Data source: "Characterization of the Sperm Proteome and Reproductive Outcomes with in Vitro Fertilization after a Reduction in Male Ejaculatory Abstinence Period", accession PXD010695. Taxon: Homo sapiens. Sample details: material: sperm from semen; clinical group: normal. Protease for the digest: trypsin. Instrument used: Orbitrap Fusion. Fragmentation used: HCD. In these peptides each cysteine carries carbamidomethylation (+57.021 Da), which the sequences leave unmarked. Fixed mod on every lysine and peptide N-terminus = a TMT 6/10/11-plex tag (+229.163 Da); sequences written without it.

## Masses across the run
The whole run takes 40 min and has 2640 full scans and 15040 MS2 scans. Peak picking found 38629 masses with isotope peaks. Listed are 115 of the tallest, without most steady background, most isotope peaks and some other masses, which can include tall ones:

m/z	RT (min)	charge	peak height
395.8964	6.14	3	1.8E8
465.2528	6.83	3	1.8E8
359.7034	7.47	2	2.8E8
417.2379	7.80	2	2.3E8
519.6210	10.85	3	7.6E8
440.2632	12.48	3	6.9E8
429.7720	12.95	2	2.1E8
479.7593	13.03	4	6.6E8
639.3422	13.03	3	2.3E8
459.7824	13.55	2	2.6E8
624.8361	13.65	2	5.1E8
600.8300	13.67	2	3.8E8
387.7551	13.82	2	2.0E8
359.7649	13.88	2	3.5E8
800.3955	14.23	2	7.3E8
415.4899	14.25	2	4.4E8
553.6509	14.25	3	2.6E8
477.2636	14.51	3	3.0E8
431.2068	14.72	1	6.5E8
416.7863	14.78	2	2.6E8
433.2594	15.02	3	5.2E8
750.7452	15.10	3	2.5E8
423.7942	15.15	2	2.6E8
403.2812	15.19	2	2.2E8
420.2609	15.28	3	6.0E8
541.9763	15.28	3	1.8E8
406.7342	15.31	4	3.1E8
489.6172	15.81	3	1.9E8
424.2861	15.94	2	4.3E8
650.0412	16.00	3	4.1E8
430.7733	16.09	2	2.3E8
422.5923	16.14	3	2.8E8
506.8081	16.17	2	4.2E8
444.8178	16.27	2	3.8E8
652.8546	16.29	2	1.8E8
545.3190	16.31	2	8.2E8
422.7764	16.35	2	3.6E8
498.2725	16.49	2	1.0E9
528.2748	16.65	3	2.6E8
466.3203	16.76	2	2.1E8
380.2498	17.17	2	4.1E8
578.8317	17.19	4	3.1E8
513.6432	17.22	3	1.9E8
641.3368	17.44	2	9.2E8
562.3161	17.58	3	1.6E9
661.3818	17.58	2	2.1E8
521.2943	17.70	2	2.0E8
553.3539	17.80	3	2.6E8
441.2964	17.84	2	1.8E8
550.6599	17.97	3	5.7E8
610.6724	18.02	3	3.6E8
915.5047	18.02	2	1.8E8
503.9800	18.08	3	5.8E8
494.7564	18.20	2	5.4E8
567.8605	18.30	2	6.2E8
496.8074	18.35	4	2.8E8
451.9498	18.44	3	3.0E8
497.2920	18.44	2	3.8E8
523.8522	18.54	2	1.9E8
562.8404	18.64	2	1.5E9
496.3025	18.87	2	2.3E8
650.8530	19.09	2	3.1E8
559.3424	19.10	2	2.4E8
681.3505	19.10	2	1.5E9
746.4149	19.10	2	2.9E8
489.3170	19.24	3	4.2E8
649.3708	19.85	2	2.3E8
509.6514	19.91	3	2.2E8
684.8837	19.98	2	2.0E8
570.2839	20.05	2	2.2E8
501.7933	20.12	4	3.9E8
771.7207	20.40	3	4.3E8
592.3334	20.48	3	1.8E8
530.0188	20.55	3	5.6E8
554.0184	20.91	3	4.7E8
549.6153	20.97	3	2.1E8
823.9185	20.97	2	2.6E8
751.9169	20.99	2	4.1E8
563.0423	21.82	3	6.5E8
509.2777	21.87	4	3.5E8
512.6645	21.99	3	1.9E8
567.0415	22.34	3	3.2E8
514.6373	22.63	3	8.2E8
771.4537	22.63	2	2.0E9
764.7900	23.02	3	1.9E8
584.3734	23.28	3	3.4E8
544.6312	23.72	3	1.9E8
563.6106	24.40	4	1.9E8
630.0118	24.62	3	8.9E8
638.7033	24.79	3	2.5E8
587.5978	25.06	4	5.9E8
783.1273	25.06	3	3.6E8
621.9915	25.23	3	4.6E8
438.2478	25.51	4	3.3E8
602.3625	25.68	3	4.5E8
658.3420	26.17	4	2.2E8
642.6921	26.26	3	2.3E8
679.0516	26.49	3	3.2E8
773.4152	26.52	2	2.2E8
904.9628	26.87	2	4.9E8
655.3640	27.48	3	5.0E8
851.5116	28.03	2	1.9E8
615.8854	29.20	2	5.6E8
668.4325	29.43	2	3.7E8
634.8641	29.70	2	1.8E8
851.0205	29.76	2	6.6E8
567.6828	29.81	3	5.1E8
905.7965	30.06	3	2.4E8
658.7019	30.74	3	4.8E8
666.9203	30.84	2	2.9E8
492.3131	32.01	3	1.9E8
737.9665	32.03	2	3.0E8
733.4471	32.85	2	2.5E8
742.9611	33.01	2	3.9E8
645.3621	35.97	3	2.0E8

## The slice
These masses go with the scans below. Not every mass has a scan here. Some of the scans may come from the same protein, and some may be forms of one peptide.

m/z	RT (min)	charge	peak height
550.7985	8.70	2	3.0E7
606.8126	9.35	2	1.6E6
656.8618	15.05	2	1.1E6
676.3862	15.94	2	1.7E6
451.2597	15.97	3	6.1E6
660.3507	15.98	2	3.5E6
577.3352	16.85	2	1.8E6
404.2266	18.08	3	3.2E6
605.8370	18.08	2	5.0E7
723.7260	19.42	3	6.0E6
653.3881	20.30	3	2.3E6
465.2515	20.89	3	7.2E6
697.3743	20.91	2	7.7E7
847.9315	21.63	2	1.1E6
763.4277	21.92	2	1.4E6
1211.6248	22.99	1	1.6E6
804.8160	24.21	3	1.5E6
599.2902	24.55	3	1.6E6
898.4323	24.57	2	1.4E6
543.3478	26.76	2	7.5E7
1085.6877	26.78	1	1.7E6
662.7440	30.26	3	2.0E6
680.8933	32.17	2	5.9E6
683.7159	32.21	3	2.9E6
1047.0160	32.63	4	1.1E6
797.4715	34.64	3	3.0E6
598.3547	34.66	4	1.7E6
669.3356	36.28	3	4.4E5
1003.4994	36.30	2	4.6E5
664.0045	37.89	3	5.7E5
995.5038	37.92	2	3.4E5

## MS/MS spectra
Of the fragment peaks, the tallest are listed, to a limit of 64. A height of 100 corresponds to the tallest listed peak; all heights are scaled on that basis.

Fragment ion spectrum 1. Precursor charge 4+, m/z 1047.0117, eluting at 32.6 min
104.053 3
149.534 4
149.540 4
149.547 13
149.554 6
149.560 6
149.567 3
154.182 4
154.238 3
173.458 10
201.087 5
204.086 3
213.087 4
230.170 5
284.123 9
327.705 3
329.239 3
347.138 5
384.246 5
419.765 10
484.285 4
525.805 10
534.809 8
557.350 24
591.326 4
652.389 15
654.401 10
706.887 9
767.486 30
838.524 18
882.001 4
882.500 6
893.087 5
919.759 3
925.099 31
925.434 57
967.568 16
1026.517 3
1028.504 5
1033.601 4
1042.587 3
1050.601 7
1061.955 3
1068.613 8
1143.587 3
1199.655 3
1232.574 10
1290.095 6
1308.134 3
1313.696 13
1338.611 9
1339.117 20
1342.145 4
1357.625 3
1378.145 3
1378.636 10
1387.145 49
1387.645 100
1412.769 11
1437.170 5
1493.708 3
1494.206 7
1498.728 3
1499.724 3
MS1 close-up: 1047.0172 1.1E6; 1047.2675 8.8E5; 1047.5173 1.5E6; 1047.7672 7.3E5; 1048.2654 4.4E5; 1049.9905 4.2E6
Ion assignments: y5 at 652.389, y10 at 1143.587, y13 at 1498.728, y18(2+) at 1028.504, y21(2+) at 1232.574, y22(2+) at 1290.095, y23(2+) at 1338.611, y24(2+) at 1387.145, y24(3+) at 925.099, y26(2+) at 1493.708, b1 at 329.239, b3 at 557.350, b4 at 654.401, b5 at 767.486, b6 at 838.524, b7 at 967.568, b8 at 1068.613, b9 at 1199.655, b10 at 1313.696, b11 at 1412.769, y24-18(2+) at 1378.145, y24-17(2+) at 1378.636, b8-18 at 1050.601, AE internal at 201.087, DP internal at 213.087, TMN internal at 347.138, Imm-M at 104.053, tag ion at 230.170, y24(3+)+i at 925.434, y23(2+)+i at 1339.117, y24(2+)+i at 1387.645, y26(2+)+i at 1494.206, y13+i at 1499.724
Rank 1: VLDPIAETMNVPPDCTFGACLRPEEYGVGDLIHNR (confident, 99%)
Source protein: EF-hand domain-containing family member B (EFHB, Q8N7U6)

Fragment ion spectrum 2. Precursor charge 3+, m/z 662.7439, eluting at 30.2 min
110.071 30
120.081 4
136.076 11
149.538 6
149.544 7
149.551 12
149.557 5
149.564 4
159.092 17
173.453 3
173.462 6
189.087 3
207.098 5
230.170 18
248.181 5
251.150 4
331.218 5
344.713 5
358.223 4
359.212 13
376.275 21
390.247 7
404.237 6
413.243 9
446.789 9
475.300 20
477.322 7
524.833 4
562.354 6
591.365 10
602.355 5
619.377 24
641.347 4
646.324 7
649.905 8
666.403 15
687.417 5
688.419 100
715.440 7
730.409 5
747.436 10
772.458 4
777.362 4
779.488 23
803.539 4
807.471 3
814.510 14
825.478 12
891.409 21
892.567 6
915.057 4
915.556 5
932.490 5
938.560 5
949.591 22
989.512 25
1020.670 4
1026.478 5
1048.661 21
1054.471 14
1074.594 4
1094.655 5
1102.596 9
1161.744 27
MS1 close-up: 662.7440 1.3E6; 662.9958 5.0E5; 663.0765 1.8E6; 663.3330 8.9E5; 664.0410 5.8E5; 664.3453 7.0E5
Ion assignments: y1 at 376.275, y2 at 477.322, y3 at 591.365, y4 at 688.419, y4(2+) at 344.713, y5 at 825.478, y5(2+) at 413.243, y6 at 938.560, y8 at 1094.655, y13(2+) at 814.510, b1 at 359.212, b4 at 666.403, b5 at 779.488, b6 at 892.567, b7 at 949.591, b8 at 1048.661, b9 at 1161.744, b10(2+) at 649.905, y5-18 at 807.471, y5-18(2+) at 404.237, a1 at 331.218, a8 at 1020.670, LH internal at 251.150, Imm-H at 110.071, tag ion at 230.170
Rank 1: EPPLLLGVLHPNTK (confident, 99%)
Source protein: Adipocyte plasma membrane-associated protein (APMAP, Q9HDC9)

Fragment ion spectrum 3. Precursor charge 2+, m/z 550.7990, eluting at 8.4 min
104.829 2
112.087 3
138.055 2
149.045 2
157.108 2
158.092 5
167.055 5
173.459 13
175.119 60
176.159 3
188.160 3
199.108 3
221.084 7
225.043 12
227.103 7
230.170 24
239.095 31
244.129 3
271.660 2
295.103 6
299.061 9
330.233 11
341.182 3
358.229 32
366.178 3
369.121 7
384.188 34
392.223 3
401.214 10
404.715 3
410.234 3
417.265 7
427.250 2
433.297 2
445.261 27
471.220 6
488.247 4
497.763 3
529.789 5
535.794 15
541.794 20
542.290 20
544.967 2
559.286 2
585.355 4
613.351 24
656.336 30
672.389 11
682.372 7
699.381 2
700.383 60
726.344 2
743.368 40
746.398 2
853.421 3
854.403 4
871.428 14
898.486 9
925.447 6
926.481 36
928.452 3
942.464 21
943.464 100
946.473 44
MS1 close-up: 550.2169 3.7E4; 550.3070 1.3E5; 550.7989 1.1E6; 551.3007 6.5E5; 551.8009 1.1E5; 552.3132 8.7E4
Ion assignments: y1 at 175.119, y3 at 401.214, y4 at 488.247, y5 at 559.286, y6 at 656.336, y7 at 743.368, b1 at 358.229, b2 at 445.261, b4 at 613.351, b5 at 700.383, b7 at 926.481, y1-18 at 157.108, y1-17 at 158.092, y3-17 at 384.188, y4-17 at 471.220, y7-17 at 726.344, b2-18 at 427.250, b5-18 at 682.372, a1 at 330.233, a2 at 417.265, a4 at 585.355, a5 at 672.389, a7 at 898.486, prec-18(2+) at 541.794, prec-17(2+) at 542.290, PE-28 internal at 199.108, PE internal at 227.103, Imm-R-17 at 112.087, tag ion at 230.170
Rank 1: QSPASPER (confident, 99%)
Source protein: Keratin, type I cytoskeletal 13 (KRT13, P13646) (or a close relative), a common contaminant

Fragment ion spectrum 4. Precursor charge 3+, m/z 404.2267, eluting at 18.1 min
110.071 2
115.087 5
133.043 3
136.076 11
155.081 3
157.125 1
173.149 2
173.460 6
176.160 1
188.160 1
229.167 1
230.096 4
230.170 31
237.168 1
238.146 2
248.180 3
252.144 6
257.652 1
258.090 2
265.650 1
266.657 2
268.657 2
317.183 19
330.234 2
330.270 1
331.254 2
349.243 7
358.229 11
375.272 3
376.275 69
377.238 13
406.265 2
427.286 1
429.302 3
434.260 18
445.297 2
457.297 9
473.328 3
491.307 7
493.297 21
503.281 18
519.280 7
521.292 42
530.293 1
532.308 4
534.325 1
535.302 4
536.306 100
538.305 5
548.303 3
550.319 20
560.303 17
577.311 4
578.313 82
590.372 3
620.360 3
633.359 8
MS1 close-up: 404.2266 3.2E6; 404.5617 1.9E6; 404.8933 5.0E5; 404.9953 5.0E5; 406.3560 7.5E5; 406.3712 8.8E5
Ion assignments: y1 at 376.275, y2 at 536.306, y2(2+) at 268.657, y3 at 633.359, y3(2+) at 317.183, b1 at 377.238, b2 at 434.260, b3 at 521.292, b4 at 578.313, y2-17 at 519.280, b3-18 at 503.281, b4-18 at 560.303, a1 at 349.243, a2 at 406.265, a3 at 493.297, a4 at 550.319, GP internal at 155.081, PC-28 internal at 230.096, PC internal at 258.090, Imm-C(cam) at 133.043, tag ion at 230.170
Rank 1: FGSGPCK (confident, 99%)
Source protein: Adipocyte plasma membrane-associated protein (APMAP, Q9HDC9)

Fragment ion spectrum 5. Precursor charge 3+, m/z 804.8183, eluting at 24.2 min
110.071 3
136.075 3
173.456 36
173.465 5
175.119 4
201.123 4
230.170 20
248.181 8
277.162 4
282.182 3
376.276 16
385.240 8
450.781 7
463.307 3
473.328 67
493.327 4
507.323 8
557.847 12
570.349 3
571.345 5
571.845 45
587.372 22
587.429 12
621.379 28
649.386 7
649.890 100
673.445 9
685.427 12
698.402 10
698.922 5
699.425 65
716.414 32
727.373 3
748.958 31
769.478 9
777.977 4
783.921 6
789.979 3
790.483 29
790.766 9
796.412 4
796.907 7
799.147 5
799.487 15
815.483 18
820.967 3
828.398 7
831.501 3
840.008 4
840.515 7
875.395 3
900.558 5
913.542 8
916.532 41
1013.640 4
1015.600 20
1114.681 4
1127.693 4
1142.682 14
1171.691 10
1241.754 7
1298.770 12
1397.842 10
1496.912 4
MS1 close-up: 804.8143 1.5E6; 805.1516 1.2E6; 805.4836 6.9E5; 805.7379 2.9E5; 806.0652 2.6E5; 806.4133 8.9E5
Ion assignments: y1 at 376.276, y2 at 473.328, y3 at 587.372, y4 at 716.414, y5 at 815.483, y6 at 916.532, y7 at 1015.600, y9 at 1171.691, b1 at 587.429, b4 at 900.558, b4(2+) at 450.781, b5 at 1013.640, b5(2+) at 507.323, b6 at 1142.682, b6(2+) at 571.845, b7 at 1241.754, b7(2+) at 621.379, b8 at 1298.770, b8(2+) at 649.890, b9 at 1397.842, b9(2+) at 699.425, b10 at 1496.912, b10(2+) at 748.958, b11(2+) at 799.487, b13(2+) at 913.542, y3-17 at 570.349, y4-18 at 698.402, b11-18(2+) at 790.483, b12-18(2+) at 840.008, a6 at 1114.681, prec-17(3+) at 799.147, VT internal at 201.123, tag ion at 230.170, b12-18(2+)+i at 840.515
Rank 1: KPSEIEVGVVTVENPK (confident, 99%)
Source protein: Proteasome subunit alpha type-6 (PSMA6, P60900)

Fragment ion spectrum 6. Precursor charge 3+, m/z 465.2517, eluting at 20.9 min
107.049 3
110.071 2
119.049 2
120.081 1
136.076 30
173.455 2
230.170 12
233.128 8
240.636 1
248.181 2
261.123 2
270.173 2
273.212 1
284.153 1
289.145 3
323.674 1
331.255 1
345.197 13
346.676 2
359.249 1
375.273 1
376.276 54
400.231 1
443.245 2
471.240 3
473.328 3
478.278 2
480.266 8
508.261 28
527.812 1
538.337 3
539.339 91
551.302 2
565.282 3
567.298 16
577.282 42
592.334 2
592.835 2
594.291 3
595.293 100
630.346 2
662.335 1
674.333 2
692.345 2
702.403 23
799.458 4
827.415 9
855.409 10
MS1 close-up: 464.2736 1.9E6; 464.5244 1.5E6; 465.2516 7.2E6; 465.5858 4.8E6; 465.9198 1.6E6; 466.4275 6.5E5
Ion assignments: y1 at 376.276, y2 at 539.339, y2(2+) at 270.173, y3 at 702.403, y4 at 799.458, y4(2+) at 400.231, b1 at 345.197, b2 at 508.261, b3 at 595.293, b4 at 692.345, b5 at 855.409, y1-17 at 359.249, b3-18 at 577.282, b4-18 at 674.333, a2 at 480.266, a3 at 567.298, a5 at 827.415, PY-28 internal at 233.128, PY internal at 261.123, Imm-Y at 136.076, tag ion at 230.170
Rank 1: DYSPYYK (confident, 99%)
Source protein: Keratin, type I cytoskeletal 13 (KRT13, P13646) (or a close relative), a common contaminant

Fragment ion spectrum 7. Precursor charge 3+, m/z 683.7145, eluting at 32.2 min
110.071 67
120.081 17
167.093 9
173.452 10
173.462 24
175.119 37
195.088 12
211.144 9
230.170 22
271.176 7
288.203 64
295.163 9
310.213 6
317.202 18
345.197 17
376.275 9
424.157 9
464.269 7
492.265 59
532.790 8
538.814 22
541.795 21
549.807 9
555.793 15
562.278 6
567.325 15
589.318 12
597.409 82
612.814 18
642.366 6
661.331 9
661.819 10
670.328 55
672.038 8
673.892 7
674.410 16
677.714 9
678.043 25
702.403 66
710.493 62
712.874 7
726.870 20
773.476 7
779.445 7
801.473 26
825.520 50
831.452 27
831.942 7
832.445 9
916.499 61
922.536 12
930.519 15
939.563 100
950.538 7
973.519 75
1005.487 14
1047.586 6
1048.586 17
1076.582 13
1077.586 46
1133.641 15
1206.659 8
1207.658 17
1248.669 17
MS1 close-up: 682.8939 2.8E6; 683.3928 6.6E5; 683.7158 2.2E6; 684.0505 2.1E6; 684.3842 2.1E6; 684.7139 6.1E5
Ion assignments: y1 at 175.119, y2 at 288.203, y5 at 597.409, y6 at 710.493, y7 at 825.520, y8 at 939.563, y9(2+) at 538.814, y10 at 1133.641, y10(2+) at 567.325, y11 at 1248.669, y14(2+) at 779.445, b1 at 345.197, b2 at 492.265, b3 at 589.318, b4 at 702.403, b5 at 801.473, b6 at 916.499, b7 at 973.519, b8(2+) at 555.793, b9(2+) at 612.814, b10(2+) at 670.328, b11(2+) at 726.870, b13(2+) at 831.942, y2-17 at 271.176, y8-17 at 922.536, b10-17(2+) at 661.819, a1 at 317.202, a2 at 464.269, a4 at 674.410, a5 at 773.476, prec-18(3+) at 677.714, prec-17(3+) at 678.043, GH-28 internal at 167.093, GH internal at 195.088, PL internal at 211.144, PLV internal at 310.213, DGHN internal at 424.157, Imm-H at 110.071, Imm-F at 120.081, tag ion at 230.170, b13(2+)+i at 832.445
Rank 1: DFPLVDGHNDLPLVLR (confident, 99%)
Source protein: Dipeptidase 2 (DPEP2, Q9H4A9)

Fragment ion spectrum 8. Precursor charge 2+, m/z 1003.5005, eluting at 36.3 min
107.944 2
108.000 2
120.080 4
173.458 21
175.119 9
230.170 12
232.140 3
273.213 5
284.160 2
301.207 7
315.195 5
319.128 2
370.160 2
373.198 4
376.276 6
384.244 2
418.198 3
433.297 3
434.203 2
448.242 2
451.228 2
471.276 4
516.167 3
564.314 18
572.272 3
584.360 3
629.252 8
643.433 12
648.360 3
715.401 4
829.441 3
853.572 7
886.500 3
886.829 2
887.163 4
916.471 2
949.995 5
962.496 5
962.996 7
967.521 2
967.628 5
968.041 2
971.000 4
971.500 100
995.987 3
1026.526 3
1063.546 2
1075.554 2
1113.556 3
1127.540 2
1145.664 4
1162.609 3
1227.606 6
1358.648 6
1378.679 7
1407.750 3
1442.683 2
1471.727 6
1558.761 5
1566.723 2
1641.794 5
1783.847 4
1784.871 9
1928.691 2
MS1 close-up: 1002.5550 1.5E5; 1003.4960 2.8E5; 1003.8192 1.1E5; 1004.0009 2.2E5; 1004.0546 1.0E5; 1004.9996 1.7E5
Ion assignments: y1 at 175.119, y3 at 451.228, y4 at 564.314, y8 at 1026.526, y9 at 1113.556, y10 at 1227.606, y11 at 1358.648, y12 at 1471.727, y13 at 1558.761, b1 at 301.207, b2 at 448.242, b4 at 648.360, b8 at 1127.540, b11 at 1442.683, y3-17 at 434.203, y14-64 at 1641.794, b2-64 at 384.244, b3-64 at 471.276, b4-64 at 584.360, b5-64 at 715.401, b6-64 at 829.441, b7-64 at 916.471, b8-64 at 1063.546, b9-64 at 1162.609, b11-64 at 1378.679, a1 at 273.213, prec-64(2+) at 971.500, Imm-F at 120.080, tag ion at 230.170
Rank 1: AM(+15.99)SIMNSFVTDIFER (confident, 99%)
Source protein: Histone H2B type 1-A (H2BC1, Q96A08)

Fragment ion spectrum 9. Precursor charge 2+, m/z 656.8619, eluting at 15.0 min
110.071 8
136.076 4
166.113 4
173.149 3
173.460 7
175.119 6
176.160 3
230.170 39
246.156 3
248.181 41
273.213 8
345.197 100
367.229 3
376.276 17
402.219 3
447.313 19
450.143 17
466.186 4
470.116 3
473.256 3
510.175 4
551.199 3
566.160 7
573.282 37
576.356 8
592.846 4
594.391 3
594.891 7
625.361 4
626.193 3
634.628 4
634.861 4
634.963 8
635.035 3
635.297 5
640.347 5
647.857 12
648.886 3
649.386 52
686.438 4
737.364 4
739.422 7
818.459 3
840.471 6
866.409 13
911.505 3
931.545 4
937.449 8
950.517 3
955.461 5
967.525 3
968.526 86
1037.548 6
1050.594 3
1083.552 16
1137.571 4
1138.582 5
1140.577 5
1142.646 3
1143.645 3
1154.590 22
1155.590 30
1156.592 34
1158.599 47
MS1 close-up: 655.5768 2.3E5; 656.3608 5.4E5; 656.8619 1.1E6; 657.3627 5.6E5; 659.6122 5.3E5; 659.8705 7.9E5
Ion assignments: y1 at 376.276, y2 at 447.313, y3 at 576.356, y4 at 739.422, y5 at 840.471, y6 at 911.505, y7 at 968.526, b1 at 345.197, b2 at 402.219, b3 at 473.256, b5 at 737.364, b6 at 866.409, b7 at 937.449, y7-18 at 950.517, prec-18(2+) at 647.857, Imm-Y at 136.076, tag ion at 230.170
Rank 1: N(+0.98)GATYEAK (confident, 99%)
Source protein: Serine protease HTRA1 (HTRA1, Q92743)

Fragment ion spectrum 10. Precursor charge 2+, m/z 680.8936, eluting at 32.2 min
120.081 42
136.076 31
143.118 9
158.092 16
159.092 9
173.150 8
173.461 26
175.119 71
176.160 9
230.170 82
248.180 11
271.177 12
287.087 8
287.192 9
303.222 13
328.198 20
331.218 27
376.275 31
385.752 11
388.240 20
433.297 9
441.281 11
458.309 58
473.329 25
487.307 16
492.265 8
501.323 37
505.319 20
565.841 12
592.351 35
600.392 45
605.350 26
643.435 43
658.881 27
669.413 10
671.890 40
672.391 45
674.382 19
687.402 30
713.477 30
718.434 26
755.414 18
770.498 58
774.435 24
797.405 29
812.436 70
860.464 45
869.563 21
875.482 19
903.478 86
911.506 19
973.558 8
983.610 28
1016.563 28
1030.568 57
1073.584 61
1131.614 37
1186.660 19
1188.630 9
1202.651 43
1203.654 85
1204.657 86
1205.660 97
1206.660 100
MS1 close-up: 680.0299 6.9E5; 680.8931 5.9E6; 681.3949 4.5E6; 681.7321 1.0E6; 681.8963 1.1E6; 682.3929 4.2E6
Ion assignments: y1 at 175.119, y4 at 458.309, y6 at 674.382, y7 at 860.464, y9 at 1030.568, b1 at 331.218, b2 at 388.240, b3 at 501.323, b4 at 687.402, b5 at 774.435, b6 at 903.478, b7 at 1016.563, b8 at 1073.584, b9 at 1186.660, y1-17 at 158.092, y2-17 at 271.177, y3-17 at 328.198, y4-17 at 441.281, a1 at 303.222, a3 at 473.329, a6 at 875.482, prec-18(2+) at 671.890, Imm-W at 159.092, tag ion at 230.170, prec-18(2+)+i at 672.391
Rank 1: TGIWSELGLR (confident, 99%)
Source protein: Spermatid maturation protein 1 (SPEM1, Q8N4L4)

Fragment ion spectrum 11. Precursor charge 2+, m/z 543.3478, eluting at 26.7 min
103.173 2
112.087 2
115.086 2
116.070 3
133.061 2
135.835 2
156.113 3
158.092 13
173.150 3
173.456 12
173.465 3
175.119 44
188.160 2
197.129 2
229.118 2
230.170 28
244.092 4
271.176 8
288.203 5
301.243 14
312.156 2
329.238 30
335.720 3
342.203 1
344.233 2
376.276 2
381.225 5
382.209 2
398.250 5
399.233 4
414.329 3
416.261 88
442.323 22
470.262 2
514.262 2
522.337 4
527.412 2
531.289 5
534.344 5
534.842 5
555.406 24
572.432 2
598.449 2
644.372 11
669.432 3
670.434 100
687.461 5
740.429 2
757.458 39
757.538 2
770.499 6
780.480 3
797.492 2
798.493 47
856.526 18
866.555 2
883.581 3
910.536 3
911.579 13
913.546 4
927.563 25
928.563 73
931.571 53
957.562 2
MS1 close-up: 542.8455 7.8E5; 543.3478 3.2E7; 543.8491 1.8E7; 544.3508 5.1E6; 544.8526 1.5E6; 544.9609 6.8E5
Ion assignments: y1 at 175.119, y2 at 288.203, y3 at 416.261, y4 at 531.289, y5 at 644.372, y6 at 757.458, b1 at 329.238, b2 at 442.323, b3 at 555.406, b4 at 670.434, b5 at 798.493, b6 at 911.579, y1-17 at 158.092, y2-17 at 271.176, y3-18 at 398.250, y3-17 at 399.233, y4-17 at 514.262, y6-17 at 740.429, b5-18 at 780.480, a1 at 301.243, a2 at 414.329, a3 at 527.412, a5 at 770.499, a6 at 883.581, prec-18(2+) at 534.344, LD internal at 229.118, DQ internal at 244.092, LLD internal at 342.203, LLDQ internal at 470.262, Imm-R-17 at 112.087, tag ion at 230.170, prec-18(2+)+i at 534.842
Rank 1: VLLDQLR (confident, 99%)
Source protein: Adipocyte plasma membrane-associated protein (APMAP, Q9HDC9)

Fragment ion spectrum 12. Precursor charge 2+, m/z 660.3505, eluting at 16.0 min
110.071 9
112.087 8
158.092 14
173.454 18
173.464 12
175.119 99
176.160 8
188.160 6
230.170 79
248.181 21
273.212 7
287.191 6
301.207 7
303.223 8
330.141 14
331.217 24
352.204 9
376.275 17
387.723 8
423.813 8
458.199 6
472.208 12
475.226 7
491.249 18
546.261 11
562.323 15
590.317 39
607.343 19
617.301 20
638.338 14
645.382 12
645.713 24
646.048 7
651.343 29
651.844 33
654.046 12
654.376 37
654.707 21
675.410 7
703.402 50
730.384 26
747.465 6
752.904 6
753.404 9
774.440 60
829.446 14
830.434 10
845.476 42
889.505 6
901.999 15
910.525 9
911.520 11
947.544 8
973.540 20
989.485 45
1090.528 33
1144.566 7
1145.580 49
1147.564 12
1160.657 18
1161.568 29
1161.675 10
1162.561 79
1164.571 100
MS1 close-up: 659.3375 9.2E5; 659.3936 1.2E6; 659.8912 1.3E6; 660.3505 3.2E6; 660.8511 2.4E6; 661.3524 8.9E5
Ion assignments: y1 at 175.119, y4 at 475.226, y5 at 546.261, y6 at 617.301, y7 at 730.384, y8 at 829.446, y9 at 989.485, b1 at 331.217, b2 at 491.249, b3 at 590.317, b4 at 703.402, b5 at 774.440, b6 at 845.476, b7 at 973.540, b9 at 1145.580, y1-17 at 158.092, y3-17 at 330.141, y4-17 at 458.199, a1 at 303.223, a3 at 562.323, a4 at 675.410, prec-18(2+) at 651.343, prec-17(2+) at 651.844, Imm-R-17 at 112.087, tag ion at 230.170
Rank 1: TCVLAAQGDR (confident, 99%)
Source protein: Zinc finger MYND domain-containing protein 10 (ZMYND10, O75800)

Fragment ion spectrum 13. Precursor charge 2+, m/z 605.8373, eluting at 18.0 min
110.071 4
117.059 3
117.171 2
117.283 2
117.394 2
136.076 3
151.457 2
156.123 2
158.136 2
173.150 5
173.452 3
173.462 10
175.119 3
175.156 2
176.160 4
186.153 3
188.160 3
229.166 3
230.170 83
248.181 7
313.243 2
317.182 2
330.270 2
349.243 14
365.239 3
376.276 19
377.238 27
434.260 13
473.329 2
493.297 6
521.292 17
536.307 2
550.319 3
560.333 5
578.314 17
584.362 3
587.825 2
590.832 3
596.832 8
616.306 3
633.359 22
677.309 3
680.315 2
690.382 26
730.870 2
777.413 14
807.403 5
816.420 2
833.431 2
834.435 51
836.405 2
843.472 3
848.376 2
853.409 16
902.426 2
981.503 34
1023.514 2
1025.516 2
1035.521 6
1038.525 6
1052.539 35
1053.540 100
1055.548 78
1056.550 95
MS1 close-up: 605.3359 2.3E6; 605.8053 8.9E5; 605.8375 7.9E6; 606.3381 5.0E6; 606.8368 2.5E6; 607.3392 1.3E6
Same neutral mass as scan 4, in a different charge state and at about the same time. The peaks in common include that scan's b1, b2, b3, b4, y1, y2 and y3.
Ion assignments: y1 at 376.276, y2 at 536.307, y3 at 633.359, y4 at 690.382, y5 at 777.413, y6 at 834.435, b1 at 377.238, b2 at 434.260, b3 at 521.292, b4 at 578.314, y6-18 at 816.420, a1 at 349.243, a3 at 493.297, a4 at 550.319, prec-18(2+) at 596.832, tag ion at 230.170
Rank 1: FGSGPCK (confident, 99%)
Source protein: Adipocyte plasma membrane-associated protein (APMAP, Q9HDC9)

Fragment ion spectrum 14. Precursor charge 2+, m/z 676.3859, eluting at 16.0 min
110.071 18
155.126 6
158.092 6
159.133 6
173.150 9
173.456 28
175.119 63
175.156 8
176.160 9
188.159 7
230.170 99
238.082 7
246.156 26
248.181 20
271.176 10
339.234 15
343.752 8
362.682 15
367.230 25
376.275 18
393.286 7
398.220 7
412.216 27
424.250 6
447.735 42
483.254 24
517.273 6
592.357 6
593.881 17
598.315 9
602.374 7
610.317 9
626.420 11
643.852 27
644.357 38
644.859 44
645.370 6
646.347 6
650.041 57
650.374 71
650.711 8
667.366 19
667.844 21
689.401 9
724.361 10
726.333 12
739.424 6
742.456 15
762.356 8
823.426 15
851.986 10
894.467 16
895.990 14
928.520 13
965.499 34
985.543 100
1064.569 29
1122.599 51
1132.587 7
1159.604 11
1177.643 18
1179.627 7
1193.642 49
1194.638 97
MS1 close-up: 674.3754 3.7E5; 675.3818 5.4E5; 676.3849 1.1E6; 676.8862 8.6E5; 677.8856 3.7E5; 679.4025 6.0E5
Ion assignments: y1 at 175.119, y7 at 742.456, y9 at 928.520, y10 at 985.543, b1 at 367.230, b2 at 424.250, b4 at 610.317, b5 at 724.361, b5(2+) at 362.682, b6 at 823.426, b6(2+) at 412.216, b7 at 894.467, b7(2+) at 447.735, b8 at 965.499, b8(2+) at 483.254, b9 at 1064.569, b10 at 1177.643, y1-17 at 158.092, y2-17 at 271.176, a1 at 339.234, Imm-H at 110.071, tag ion at 230.170
Rank 1: HGGENVAAVLR (confident, 99%)
Source protein: 2-hydroxyacyl-CoA lyase 2 (ILVBL, A1L0T0)

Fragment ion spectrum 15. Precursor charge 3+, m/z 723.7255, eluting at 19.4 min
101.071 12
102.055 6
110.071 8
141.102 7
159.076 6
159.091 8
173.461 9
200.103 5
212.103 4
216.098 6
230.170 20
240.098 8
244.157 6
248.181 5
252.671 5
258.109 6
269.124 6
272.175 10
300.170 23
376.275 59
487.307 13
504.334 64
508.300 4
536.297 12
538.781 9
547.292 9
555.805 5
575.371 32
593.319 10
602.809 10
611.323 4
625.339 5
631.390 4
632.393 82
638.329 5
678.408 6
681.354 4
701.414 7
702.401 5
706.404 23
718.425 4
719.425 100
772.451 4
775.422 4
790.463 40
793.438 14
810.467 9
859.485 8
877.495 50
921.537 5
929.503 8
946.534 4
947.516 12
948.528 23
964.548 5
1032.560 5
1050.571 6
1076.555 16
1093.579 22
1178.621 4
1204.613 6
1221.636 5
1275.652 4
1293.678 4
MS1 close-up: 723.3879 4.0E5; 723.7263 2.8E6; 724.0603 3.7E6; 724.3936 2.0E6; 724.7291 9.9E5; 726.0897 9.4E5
Ion assignments: none
Rank 1: none found

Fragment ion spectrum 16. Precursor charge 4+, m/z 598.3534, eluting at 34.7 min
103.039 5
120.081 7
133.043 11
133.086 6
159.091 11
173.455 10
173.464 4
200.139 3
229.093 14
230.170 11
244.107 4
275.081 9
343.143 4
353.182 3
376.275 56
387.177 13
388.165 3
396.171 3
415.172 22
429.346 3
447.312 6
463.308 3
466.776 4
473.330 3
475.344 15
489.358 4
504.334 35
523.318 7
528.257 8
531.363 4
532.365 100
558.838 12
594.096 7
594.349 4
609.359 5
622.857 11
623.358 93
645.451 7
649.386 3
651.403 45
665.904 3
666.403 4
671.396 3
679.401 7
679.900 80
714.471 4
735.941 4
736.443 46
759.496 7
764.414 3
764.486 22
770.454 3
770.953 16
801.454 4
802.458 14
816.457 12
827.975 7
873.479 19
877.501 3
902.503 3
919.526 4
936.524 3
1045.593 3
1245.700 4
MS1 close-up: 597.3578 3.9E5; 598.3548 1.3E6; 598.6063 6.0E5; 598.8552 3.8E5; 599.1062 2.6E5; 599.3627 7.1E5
Ion assignments: y1 at 376.275, y2 at 475.344, y3 at 532.365, y4 at 645.451, y5 at 759.496, y6 at 919.526, b4(2+) at 466.776, b5(2+) at 523.318, b6(2+) at 558.838, b7 at 1245.700, b7(2+) at 623.358, b8(2+) at 679.900, b9(2+) at 736.443, b10(2+) at 816.457, b11(2+) at 873.479, y6-17 at 902.503, prec-17(4+) at 594.096, CN internal at 275.081, LCN internal at 388.165, Imm-C(cam) at 133.043, tag ion at 230.170, prec-17(4+)+i at 594.349
Rank 1: SKEEIAEILCNIGVK (confident, 99%)
Source protein: EF-hand domain-containing family member B (EFHB, Q8N7U6)

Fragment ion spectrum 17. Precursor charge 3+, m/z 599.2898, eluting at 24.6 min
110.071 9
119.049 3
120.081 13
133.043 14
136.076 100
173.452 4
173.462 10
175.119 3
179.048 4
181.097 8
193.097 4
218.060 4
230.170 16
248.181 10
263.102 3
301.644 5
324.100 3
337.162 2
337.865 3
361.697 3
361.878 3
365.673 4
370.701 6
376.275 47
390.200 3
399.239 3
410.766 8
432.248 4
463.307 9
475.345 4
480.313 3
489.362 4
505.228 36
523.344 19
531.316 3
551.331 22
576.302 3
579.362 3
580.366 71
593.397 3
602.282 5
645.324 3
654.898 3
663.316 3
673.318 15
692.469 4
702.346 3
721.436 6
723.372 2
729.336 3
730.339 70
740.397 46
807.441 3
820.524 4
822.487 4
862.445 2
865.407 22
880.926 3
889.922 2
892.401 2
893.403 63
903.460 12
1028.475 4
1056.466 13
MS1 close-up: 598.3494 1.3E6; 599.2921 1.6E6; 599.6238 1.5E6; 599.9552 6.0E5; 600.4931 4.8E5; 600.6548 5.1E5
Ion assignments: y1 at 376.275, y2 at 523.344, y3 at 580.366, y4 at 740.397, y4(2+) at 370.701, y5 at 903.460, b1 at 390.200, b2 at 505.228, b3 at 602.282, b4 at 673.318, b5 at 730.339, b6 at 893.403, b7 at 1056.466, y4-17 at 723.372, a4 at 645.324, a5 at 702.346, a6 at 865.407, a7 at 1028.475, CG internal at 218.060, YC internal at 324.100, Imm-F at 120.081, Imm-C(cam) at 133.043, Imm-Y at 136.076, tag ion at 230.170
Rank 1: CDPAGYYCGFK (confident, 99%)
Source protein: Proteasome subunit alpha type-6 (PSMA6, P60900)

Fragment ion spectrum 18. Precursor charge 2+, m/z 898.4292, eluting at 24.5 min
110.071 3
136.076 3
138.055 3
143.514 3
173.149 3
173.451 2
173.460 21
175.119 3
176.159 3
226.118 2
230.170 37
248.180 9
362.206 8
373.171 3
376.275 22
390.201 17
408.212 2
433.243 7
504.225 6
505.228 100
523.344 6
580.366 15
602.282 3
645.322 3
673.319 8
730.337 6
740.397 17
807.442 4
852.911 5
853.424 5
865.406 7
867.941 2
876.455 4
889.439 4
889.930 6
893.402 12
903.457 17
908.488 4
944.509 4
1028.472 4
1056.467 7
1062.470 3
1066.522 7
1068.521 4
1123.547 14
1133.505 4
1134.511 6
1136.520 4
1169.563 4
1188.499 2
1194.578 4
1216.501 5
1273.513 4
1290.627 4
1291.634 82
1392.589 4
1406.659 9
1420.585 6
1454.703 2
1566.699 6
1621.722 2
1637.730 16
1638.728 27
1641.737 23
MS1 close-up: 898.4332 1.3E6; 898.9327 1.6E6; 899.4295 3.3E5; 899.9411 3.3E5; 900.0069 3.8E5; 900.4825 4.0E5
The same neutral mass as scan 17, in a different charge state and at about the same time. Recurring here: scan 17's b5, b6, b7, y1, y2, y3, y4 and y5.
Ion assignments: y1 at 376.275, y2 at 523.344, y3 at 580.366, y4 at 740.397, y5 at 903.457, y6 at 1066.522, y7 at 1123.547, y8 at 1194.578, y9 at 1291.634, y10 at 1406.659, b1 at 390.201, b2 at 505.228, b3 at 602.282, b4 at 673.319, b5 at 730.337, b6 at 893.402, b7 at 1056.467, b8 at 1216.501, b9 at 1273.513, b10 at 1420.585, a1 at 362.206, a4 at 645.322, a6 at 865.406, a7 at 1028.472, a8 at 1188.499, a10 at 1392.589, PAG internal at 226.118, Imm-Y at 136.076, tag ion at 230.170
Rank 1: CDPAGYYCGFK (confident, 99%)
Source protein: Proteasome subunit alpha type-6 (PSMA6, P60900)

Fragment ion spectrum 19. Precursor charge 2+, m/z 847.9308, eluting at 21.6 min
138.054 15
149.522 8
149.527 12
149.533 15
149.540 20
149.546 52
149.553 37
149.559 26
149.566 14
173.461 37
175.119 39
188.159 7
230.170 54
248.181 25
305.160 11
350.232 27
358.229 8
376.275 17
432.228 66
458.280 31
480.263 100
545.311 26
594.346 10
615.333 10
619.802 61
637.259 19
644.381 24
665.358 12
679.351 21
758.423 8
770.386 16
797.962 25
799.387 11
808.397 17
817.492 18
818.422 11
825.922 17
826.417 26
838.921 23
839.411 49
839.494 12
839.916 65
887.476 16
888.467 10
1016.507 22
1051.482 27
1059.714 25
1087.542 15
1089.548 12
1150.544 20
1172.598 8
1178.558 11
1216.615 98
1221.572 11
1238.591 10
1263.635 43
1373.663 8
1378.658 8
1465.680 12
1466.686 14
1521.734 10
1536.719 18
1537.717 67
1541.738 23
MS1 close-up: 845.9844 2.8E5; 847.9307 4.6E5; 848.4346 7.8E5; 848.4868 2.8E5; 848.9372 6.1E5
Ion assignments: y1 at 175.119, y6 at 679.351, y7 at 808.397, y9 at 1051.482, y10 at 1150.544, y11 at 1263.635, y12 at 1378.658, b2 at 432.228, b3 at 545.311, b4 at 644.381, b5 at 758.423, b6 at 887.476, b7 at 1016.507, b8 at 1087.542, b11 at 1373.663, y2-17 at 305.160, prec-18(2+) at 838.921, prec-17(2+) at 839.411, tag ion at 230.170, prec-17(2+)+i at 839.916
Rank 1: SDLVNEEATGQFR (confident, 99%)
Source protein: Cell adhesion molecule CEACAM5 (CEACAM5, P06731)

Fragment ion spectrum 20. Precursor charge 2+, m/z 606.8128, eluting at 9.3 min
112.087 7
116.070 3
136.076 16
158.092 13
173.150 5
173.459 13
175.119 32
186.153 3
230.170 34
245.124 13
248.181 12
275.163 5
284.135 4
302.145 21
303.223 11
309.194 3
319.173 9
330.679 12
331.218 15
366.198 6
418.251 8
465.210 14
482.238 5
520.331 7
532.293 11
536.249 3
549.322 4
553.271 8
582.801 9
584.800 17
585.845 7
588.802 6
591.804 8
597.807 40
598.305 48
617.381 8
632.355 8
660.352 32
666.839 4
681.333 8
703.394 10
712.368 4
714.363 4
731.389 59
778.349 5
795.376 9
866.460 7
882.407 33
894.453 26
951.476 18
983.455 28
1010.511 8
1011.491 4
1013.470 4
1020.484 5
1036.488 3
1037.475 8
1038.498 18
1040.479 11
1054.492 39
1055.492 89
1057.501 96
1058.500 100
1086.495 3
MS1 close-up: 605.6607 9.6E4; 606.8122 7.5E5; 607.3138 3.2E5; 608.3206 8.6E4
Ion assignments: y1 at 175.119, y3 at 319.173, y4 at 482.238, y5 at 553.271, y6 at 681.333, y7 at 795.376, y8 at 882.407, b1 at 331.218, b2 at 418.251, b3 at 532.293, b4 at 660.352, b5 at 731.389, b6 at 894.453, b7 at 951.476, b8 at 1038.498, y1-17 at 158.092, y2-17 at 245.124, y3-17 at 302.145, y4-17 at 465.210, y5-17 at 536.249, y7-17 at 778.349, b5-17 at 714.363, a1 at 303.223, a4 at 632.355, a5 at 703.394, a6 at 866.460, a8 at 1010.511, prec-18(2+) at 597.807, prec-17(2+) at 598.305, Imm-R-17 at 112.087, Imm-Y at 136.076, tag ion at 230.170
Rank 1: TSNQAYGSR (confident, 99%)
Source protein: Piercer of microtubule wall 1 protein (PIERCE1, Q5BN46)

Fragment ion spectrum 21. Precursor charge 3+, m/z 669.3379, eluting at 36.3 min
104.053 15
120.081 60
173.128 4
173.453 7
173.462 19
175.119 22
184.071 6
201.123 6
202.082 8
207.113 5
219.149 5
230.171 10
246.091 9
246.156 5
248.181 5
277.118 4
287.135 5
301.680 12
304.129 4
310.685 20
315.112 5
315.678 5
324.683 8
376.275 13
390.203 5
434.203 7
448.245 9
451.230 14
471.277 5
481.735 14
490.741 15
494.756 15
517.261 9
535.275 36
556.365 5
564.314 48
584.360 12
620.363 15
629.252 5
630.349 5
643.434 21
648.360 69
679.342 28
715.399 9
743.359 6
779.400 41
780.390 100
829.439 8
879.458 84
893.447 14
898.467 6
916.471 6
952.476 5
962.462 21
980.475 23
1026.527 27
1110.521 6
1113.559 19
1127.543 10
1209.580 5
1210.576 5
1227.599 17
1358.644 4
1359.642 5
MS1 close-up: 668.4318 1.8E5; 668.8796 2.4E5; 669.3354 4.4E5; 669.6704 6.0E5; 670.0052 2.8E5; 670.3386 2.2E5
The same neutral mass as scan 8, in a different charge state and at about the same time. Shared peaks include scan 8's b8, y1, y3, y4, y8, y9, y10 and y11.
Ion assignments: y1 at 175.119, y3 at 451.230, y4 at 564.314, y5 at 679.342, y6 at 780.390, y7 at 879.458, y8 at 1026.527, y9 at 1113.559, y10 at 1227.599, y11 at 1358.644, b2 at 448.245, b3 at 535.275, b4 at 648.360, b5 at 779.400, b6 at 893.447, b7 at 980.475, b8 at 1127.543, y2-17 at 287.135, y3-17 at 434.203, y10-17 at 1210.576, b3-64 at 471.277, b3-18 at 517.261, b4-64 at 584.360, b4-18 at 630.349, b5-64 at 715.399, b6-64 at 829.439, b7-64 at 916.471, b7-18 at 962.462, b8-17 at 1110.521, b9-17 at 1209.580, a4 at 620.363, a7 at 952.476, SI-28 internal at 173.128, NS-18 internal at 184.071, SI internal at 201.123, NS internal at 202.082, MN internal at 246.091, FE internal at 277.118, IFE internal at 390.203, Imm-M at 104.053, Imm-F at 120.081, tag ion at 230.171, y11+i at 1359.642
Rank 1: AM(+15.99)SIMNSFVTDIFER (confident, 99%)
Source protein: Histone H2B type 1-A (H2BC1, Q96A08)

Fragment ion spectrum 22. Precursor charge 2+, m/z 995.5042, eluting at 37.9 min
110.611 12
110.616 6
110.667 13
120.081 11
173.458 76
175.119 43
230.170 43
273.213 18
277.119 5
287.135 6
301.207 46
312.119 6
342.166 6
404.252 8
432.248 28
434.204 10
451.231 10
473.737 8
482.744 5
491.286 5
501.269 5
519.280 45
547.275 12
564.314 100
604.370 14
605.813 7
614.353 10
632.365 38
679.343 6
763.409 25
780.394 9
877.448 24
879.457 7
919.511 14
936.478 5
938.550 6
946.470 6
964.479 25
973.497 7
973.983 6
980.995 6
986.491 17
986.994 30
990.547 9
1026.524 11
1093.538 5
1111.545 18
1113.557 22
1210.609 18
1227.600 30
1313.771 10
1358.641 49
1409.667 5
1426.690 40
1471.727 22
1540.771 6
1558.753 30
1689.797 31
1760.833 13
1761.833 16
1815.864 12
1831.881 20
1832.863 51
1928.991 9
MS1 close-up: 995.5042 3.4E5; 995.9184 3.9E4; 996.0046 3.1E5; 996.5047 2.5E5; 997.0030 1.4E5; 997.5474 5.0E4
Against scan 8, this peptide measures about 15.99 Da lighter. Recurring here: scan 8's y3, y4, y8, y9, y10, y11, y12 and y13. Moved by the same mass: scan 8's b2 to 432.248, b4 to 632.365, b8 to 1111.545, b11 to 1426.690.
Ion assignments: y1 at 175.119, y3 at 451.231, y4 at 564.314, y5 at 679.343, y6 at 780.394, y7 at 879.457, y8 at 1026.524, y9 at 1113.557, y10 at 1227.600, y11 at 1358.641, y12 at 1471.727, y13 at 1558.753, y14 at 1689.797, b1 at 301.207, b2 at 432.248, b3 at 519.280, b4 at 632.365, b5 at 763.409, b6 at 877.448, b7 at 964.479, b8 at 1111.545, b9 at 1210.609, b11 at 1426.690, y2-17 at 287.135, y3-17 at 434.204, b3-18 at 501.269, b4-18 at 614.353, b7-18 at 946.470, b8-18 at 1093.538, b11-17 at 1409.667, a1 at 273.213, a2 at 404.252, a3 at 491.286, a4 at 604.370, a7 at 936.478, prec-18(2+) at 986.491, prec-17(2+) at 986.994, FE internal at 277.119, Imm-F at 120.081, tag ion at 230.170
Rank 1: AMSIMNSFVTDIFER (confident, 99%)
Source protein: Histone H2B type 1-A (H2BC1, Q96A08)

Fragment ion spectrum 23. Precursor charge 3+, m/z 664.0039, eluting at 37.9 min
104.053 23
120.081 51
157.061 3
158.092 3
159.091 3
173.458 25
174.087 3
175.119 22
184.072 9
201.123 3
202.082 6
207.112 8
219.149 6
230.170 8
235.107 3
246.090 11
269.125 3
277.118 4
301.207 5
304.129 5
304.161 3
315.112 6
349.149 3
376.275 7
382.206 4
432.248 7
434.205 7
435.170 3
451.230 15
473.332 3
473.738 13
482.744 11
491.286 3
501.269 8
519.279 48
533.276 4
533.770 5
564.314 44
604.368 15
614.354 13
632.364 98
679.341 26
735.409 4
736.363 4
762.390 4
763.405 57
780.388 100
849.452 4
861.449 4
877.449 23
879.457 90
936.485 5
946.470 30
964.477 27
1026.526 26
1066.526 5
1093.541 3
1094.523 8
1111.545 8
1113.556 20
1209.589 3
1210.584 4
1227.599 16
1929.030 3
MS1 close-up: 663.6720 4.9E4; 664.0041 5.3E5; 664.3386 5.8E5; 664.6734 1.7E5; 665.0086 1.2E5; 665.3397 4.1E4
The same neutral mass as scan 22, in a different charge state and at about the same time. Shared peaks include that scan's y3, y4, y5, y6, y7, y8, y9 and y10.
Ion assignments: y1 at 175.119, y2 at 304.161, y3 at 451.230, y4 at 564.314, y5 at 679.341, y6 at 780.388, y7 at 879.457, y8 at 1026.526, y9 at 1113.556, y10 at 1227.599, y12(2+) at 736.363, b1 at 301.207, b2 at 432.248, b3 at 519.279, b4 at 632.364, b5 at 763.405, b6 at 877.449, b7 at 964.477, b8 at 1111.545, y1-17 at 158.092, y3-17 at 434.205, y7-18 at 861.449, y10-18 at 1209.589, y10-17 at 1210.584, b3-18 at 501.269, b4-18 at 614.354, b7-18 at 946.470, b8-18 at 1093.541, b8-17 at 1094.523, a3 at 491.286, a4 at 604.368, a5 at 735.409, a6 at 849.452, a7 at 936.485, NS-28 internal at 174.087, NS-18 internal at 184.072, SI internal at 201.123, NS internal at 202.082, SF-28 internal at 207.112, SF internal at 235.107, MN internal at 246.090, FE internal at 277.118, NSF internal at 349.149, Imm-M at 104.053, Imm-F at 120.081, tag ion at 230.170
Rank 1: AMSIMNSFVTDIFER (confident, 99%)
Source protein: Histone H2B type 1-A (H2BC1, Q96A08)

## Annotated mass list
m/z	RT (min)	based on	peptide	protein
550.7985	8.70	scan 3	QSPASPER	KRT13 (or a close relative), a contaminant
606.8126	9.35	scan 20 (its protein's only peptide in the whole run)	TSNQAYGSR	PIERCE1 (rests on one peptide)
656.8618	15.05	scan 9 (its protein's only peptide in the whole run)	N(+0.98)GATYEAK	HTRA1 (rests on one peptide)
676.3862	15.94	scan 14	HGGENVAAVLR	ILVBL
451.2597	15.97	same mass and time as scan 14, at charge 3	HGGENVAAVLR	ILVBL
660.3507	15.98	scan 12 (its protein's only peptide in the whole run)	TCVLAAQGDR	ZMYND10 (rests on one peptide)
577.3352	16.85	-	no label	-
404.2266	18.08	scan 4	FGSGPCK	APMAP
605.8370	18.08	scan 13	FGSGPCK	APMAP
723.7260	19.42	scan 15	no label	-
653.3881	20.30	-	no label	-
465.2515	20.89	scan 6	DYSPYYK	KRT13 (or a close relative), a contaminant
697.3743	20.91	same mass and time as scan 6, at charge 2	DYSPYYK	KRT13 (or a close relative), a contaminant
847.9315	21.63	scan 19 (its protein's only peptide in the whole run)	SDLVNEEATGQFR	CEACAM5 (rests on one peptide)
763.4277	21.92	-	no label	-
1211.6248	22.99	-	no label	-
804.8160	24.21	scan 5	KPSEIEVGVVTVENPK	PSMA6
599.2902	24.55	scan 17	CDPAGYYCGFK	PSMA6
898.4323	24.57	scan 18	CDPAGYYCGFK	PSMA6
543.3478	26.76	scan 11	VLLDQLR	APMAP
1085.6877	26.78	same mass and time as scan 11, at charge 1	VLLDQLR	APMAP
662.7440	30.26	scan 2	EPPLLLGVLHPNTK	APMAP
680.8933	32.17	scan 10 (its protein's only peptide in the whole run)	TGIWSELGLR	SPEM1 (rests on one peptide)
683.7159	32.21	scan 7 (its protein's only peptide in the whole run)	DFPLVDGHNDLPLVLR	DPEP2 (rests on one peptide)
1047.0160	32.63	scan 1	VLDPIAETMNVPPDCTFGACLRPEEYGVGDLIHNR	EFHB
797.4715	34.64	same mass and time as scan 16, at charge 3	SKEEIAEILCNIGVK	EFHB
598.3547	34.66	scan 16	SKEEIAEILCNIGVK	EFHB
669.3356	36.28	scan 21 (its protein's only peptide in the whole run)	AM(+15.99)SIMNSFVTDIFER	H2BC1 (rests on one peptide)
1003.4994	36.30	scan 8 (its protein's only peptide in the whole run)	AM(+15.99)SIMNSFVTDIFER	H2BC1 (rests on one peptide)
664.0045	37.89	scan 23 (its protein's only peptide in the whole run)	AMSIMNSFVTDIFER	H2BC1 (rests on one peptide)
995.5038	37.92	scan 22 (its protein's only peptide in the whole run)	AMSIMNSFVTDIFER	H2BC1 (rests on one peptide)

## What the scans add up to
- Scans 1 and 16: 2 peptides of EF-hand domain-containing family member B (EFHB, Q8N7U6). These scans cover residues 498-532 and 773-787 of its 833 residues.
- Scans 2, 4, 11 and 13: 3 peptides of Adipocyte plasma membrane-associated protein (APMAP, Q9HDC9). These scans cover residues 74-87, 135-141 and 251-257 of its 416 residues.
- Scans 3 and 6: 2 peptides of Keratin, type I cytoskeletal 13 (KRT13, P13646), a common contaminant. These scans cover residues 143-157 of its 458 residues.
- Scans 5, 17 and 18: 2 peptides of Proteasome subunit alpha type-6 (PSMA6, P60900). These scans cover residues 154-164 and 211-226 of its 246 residues.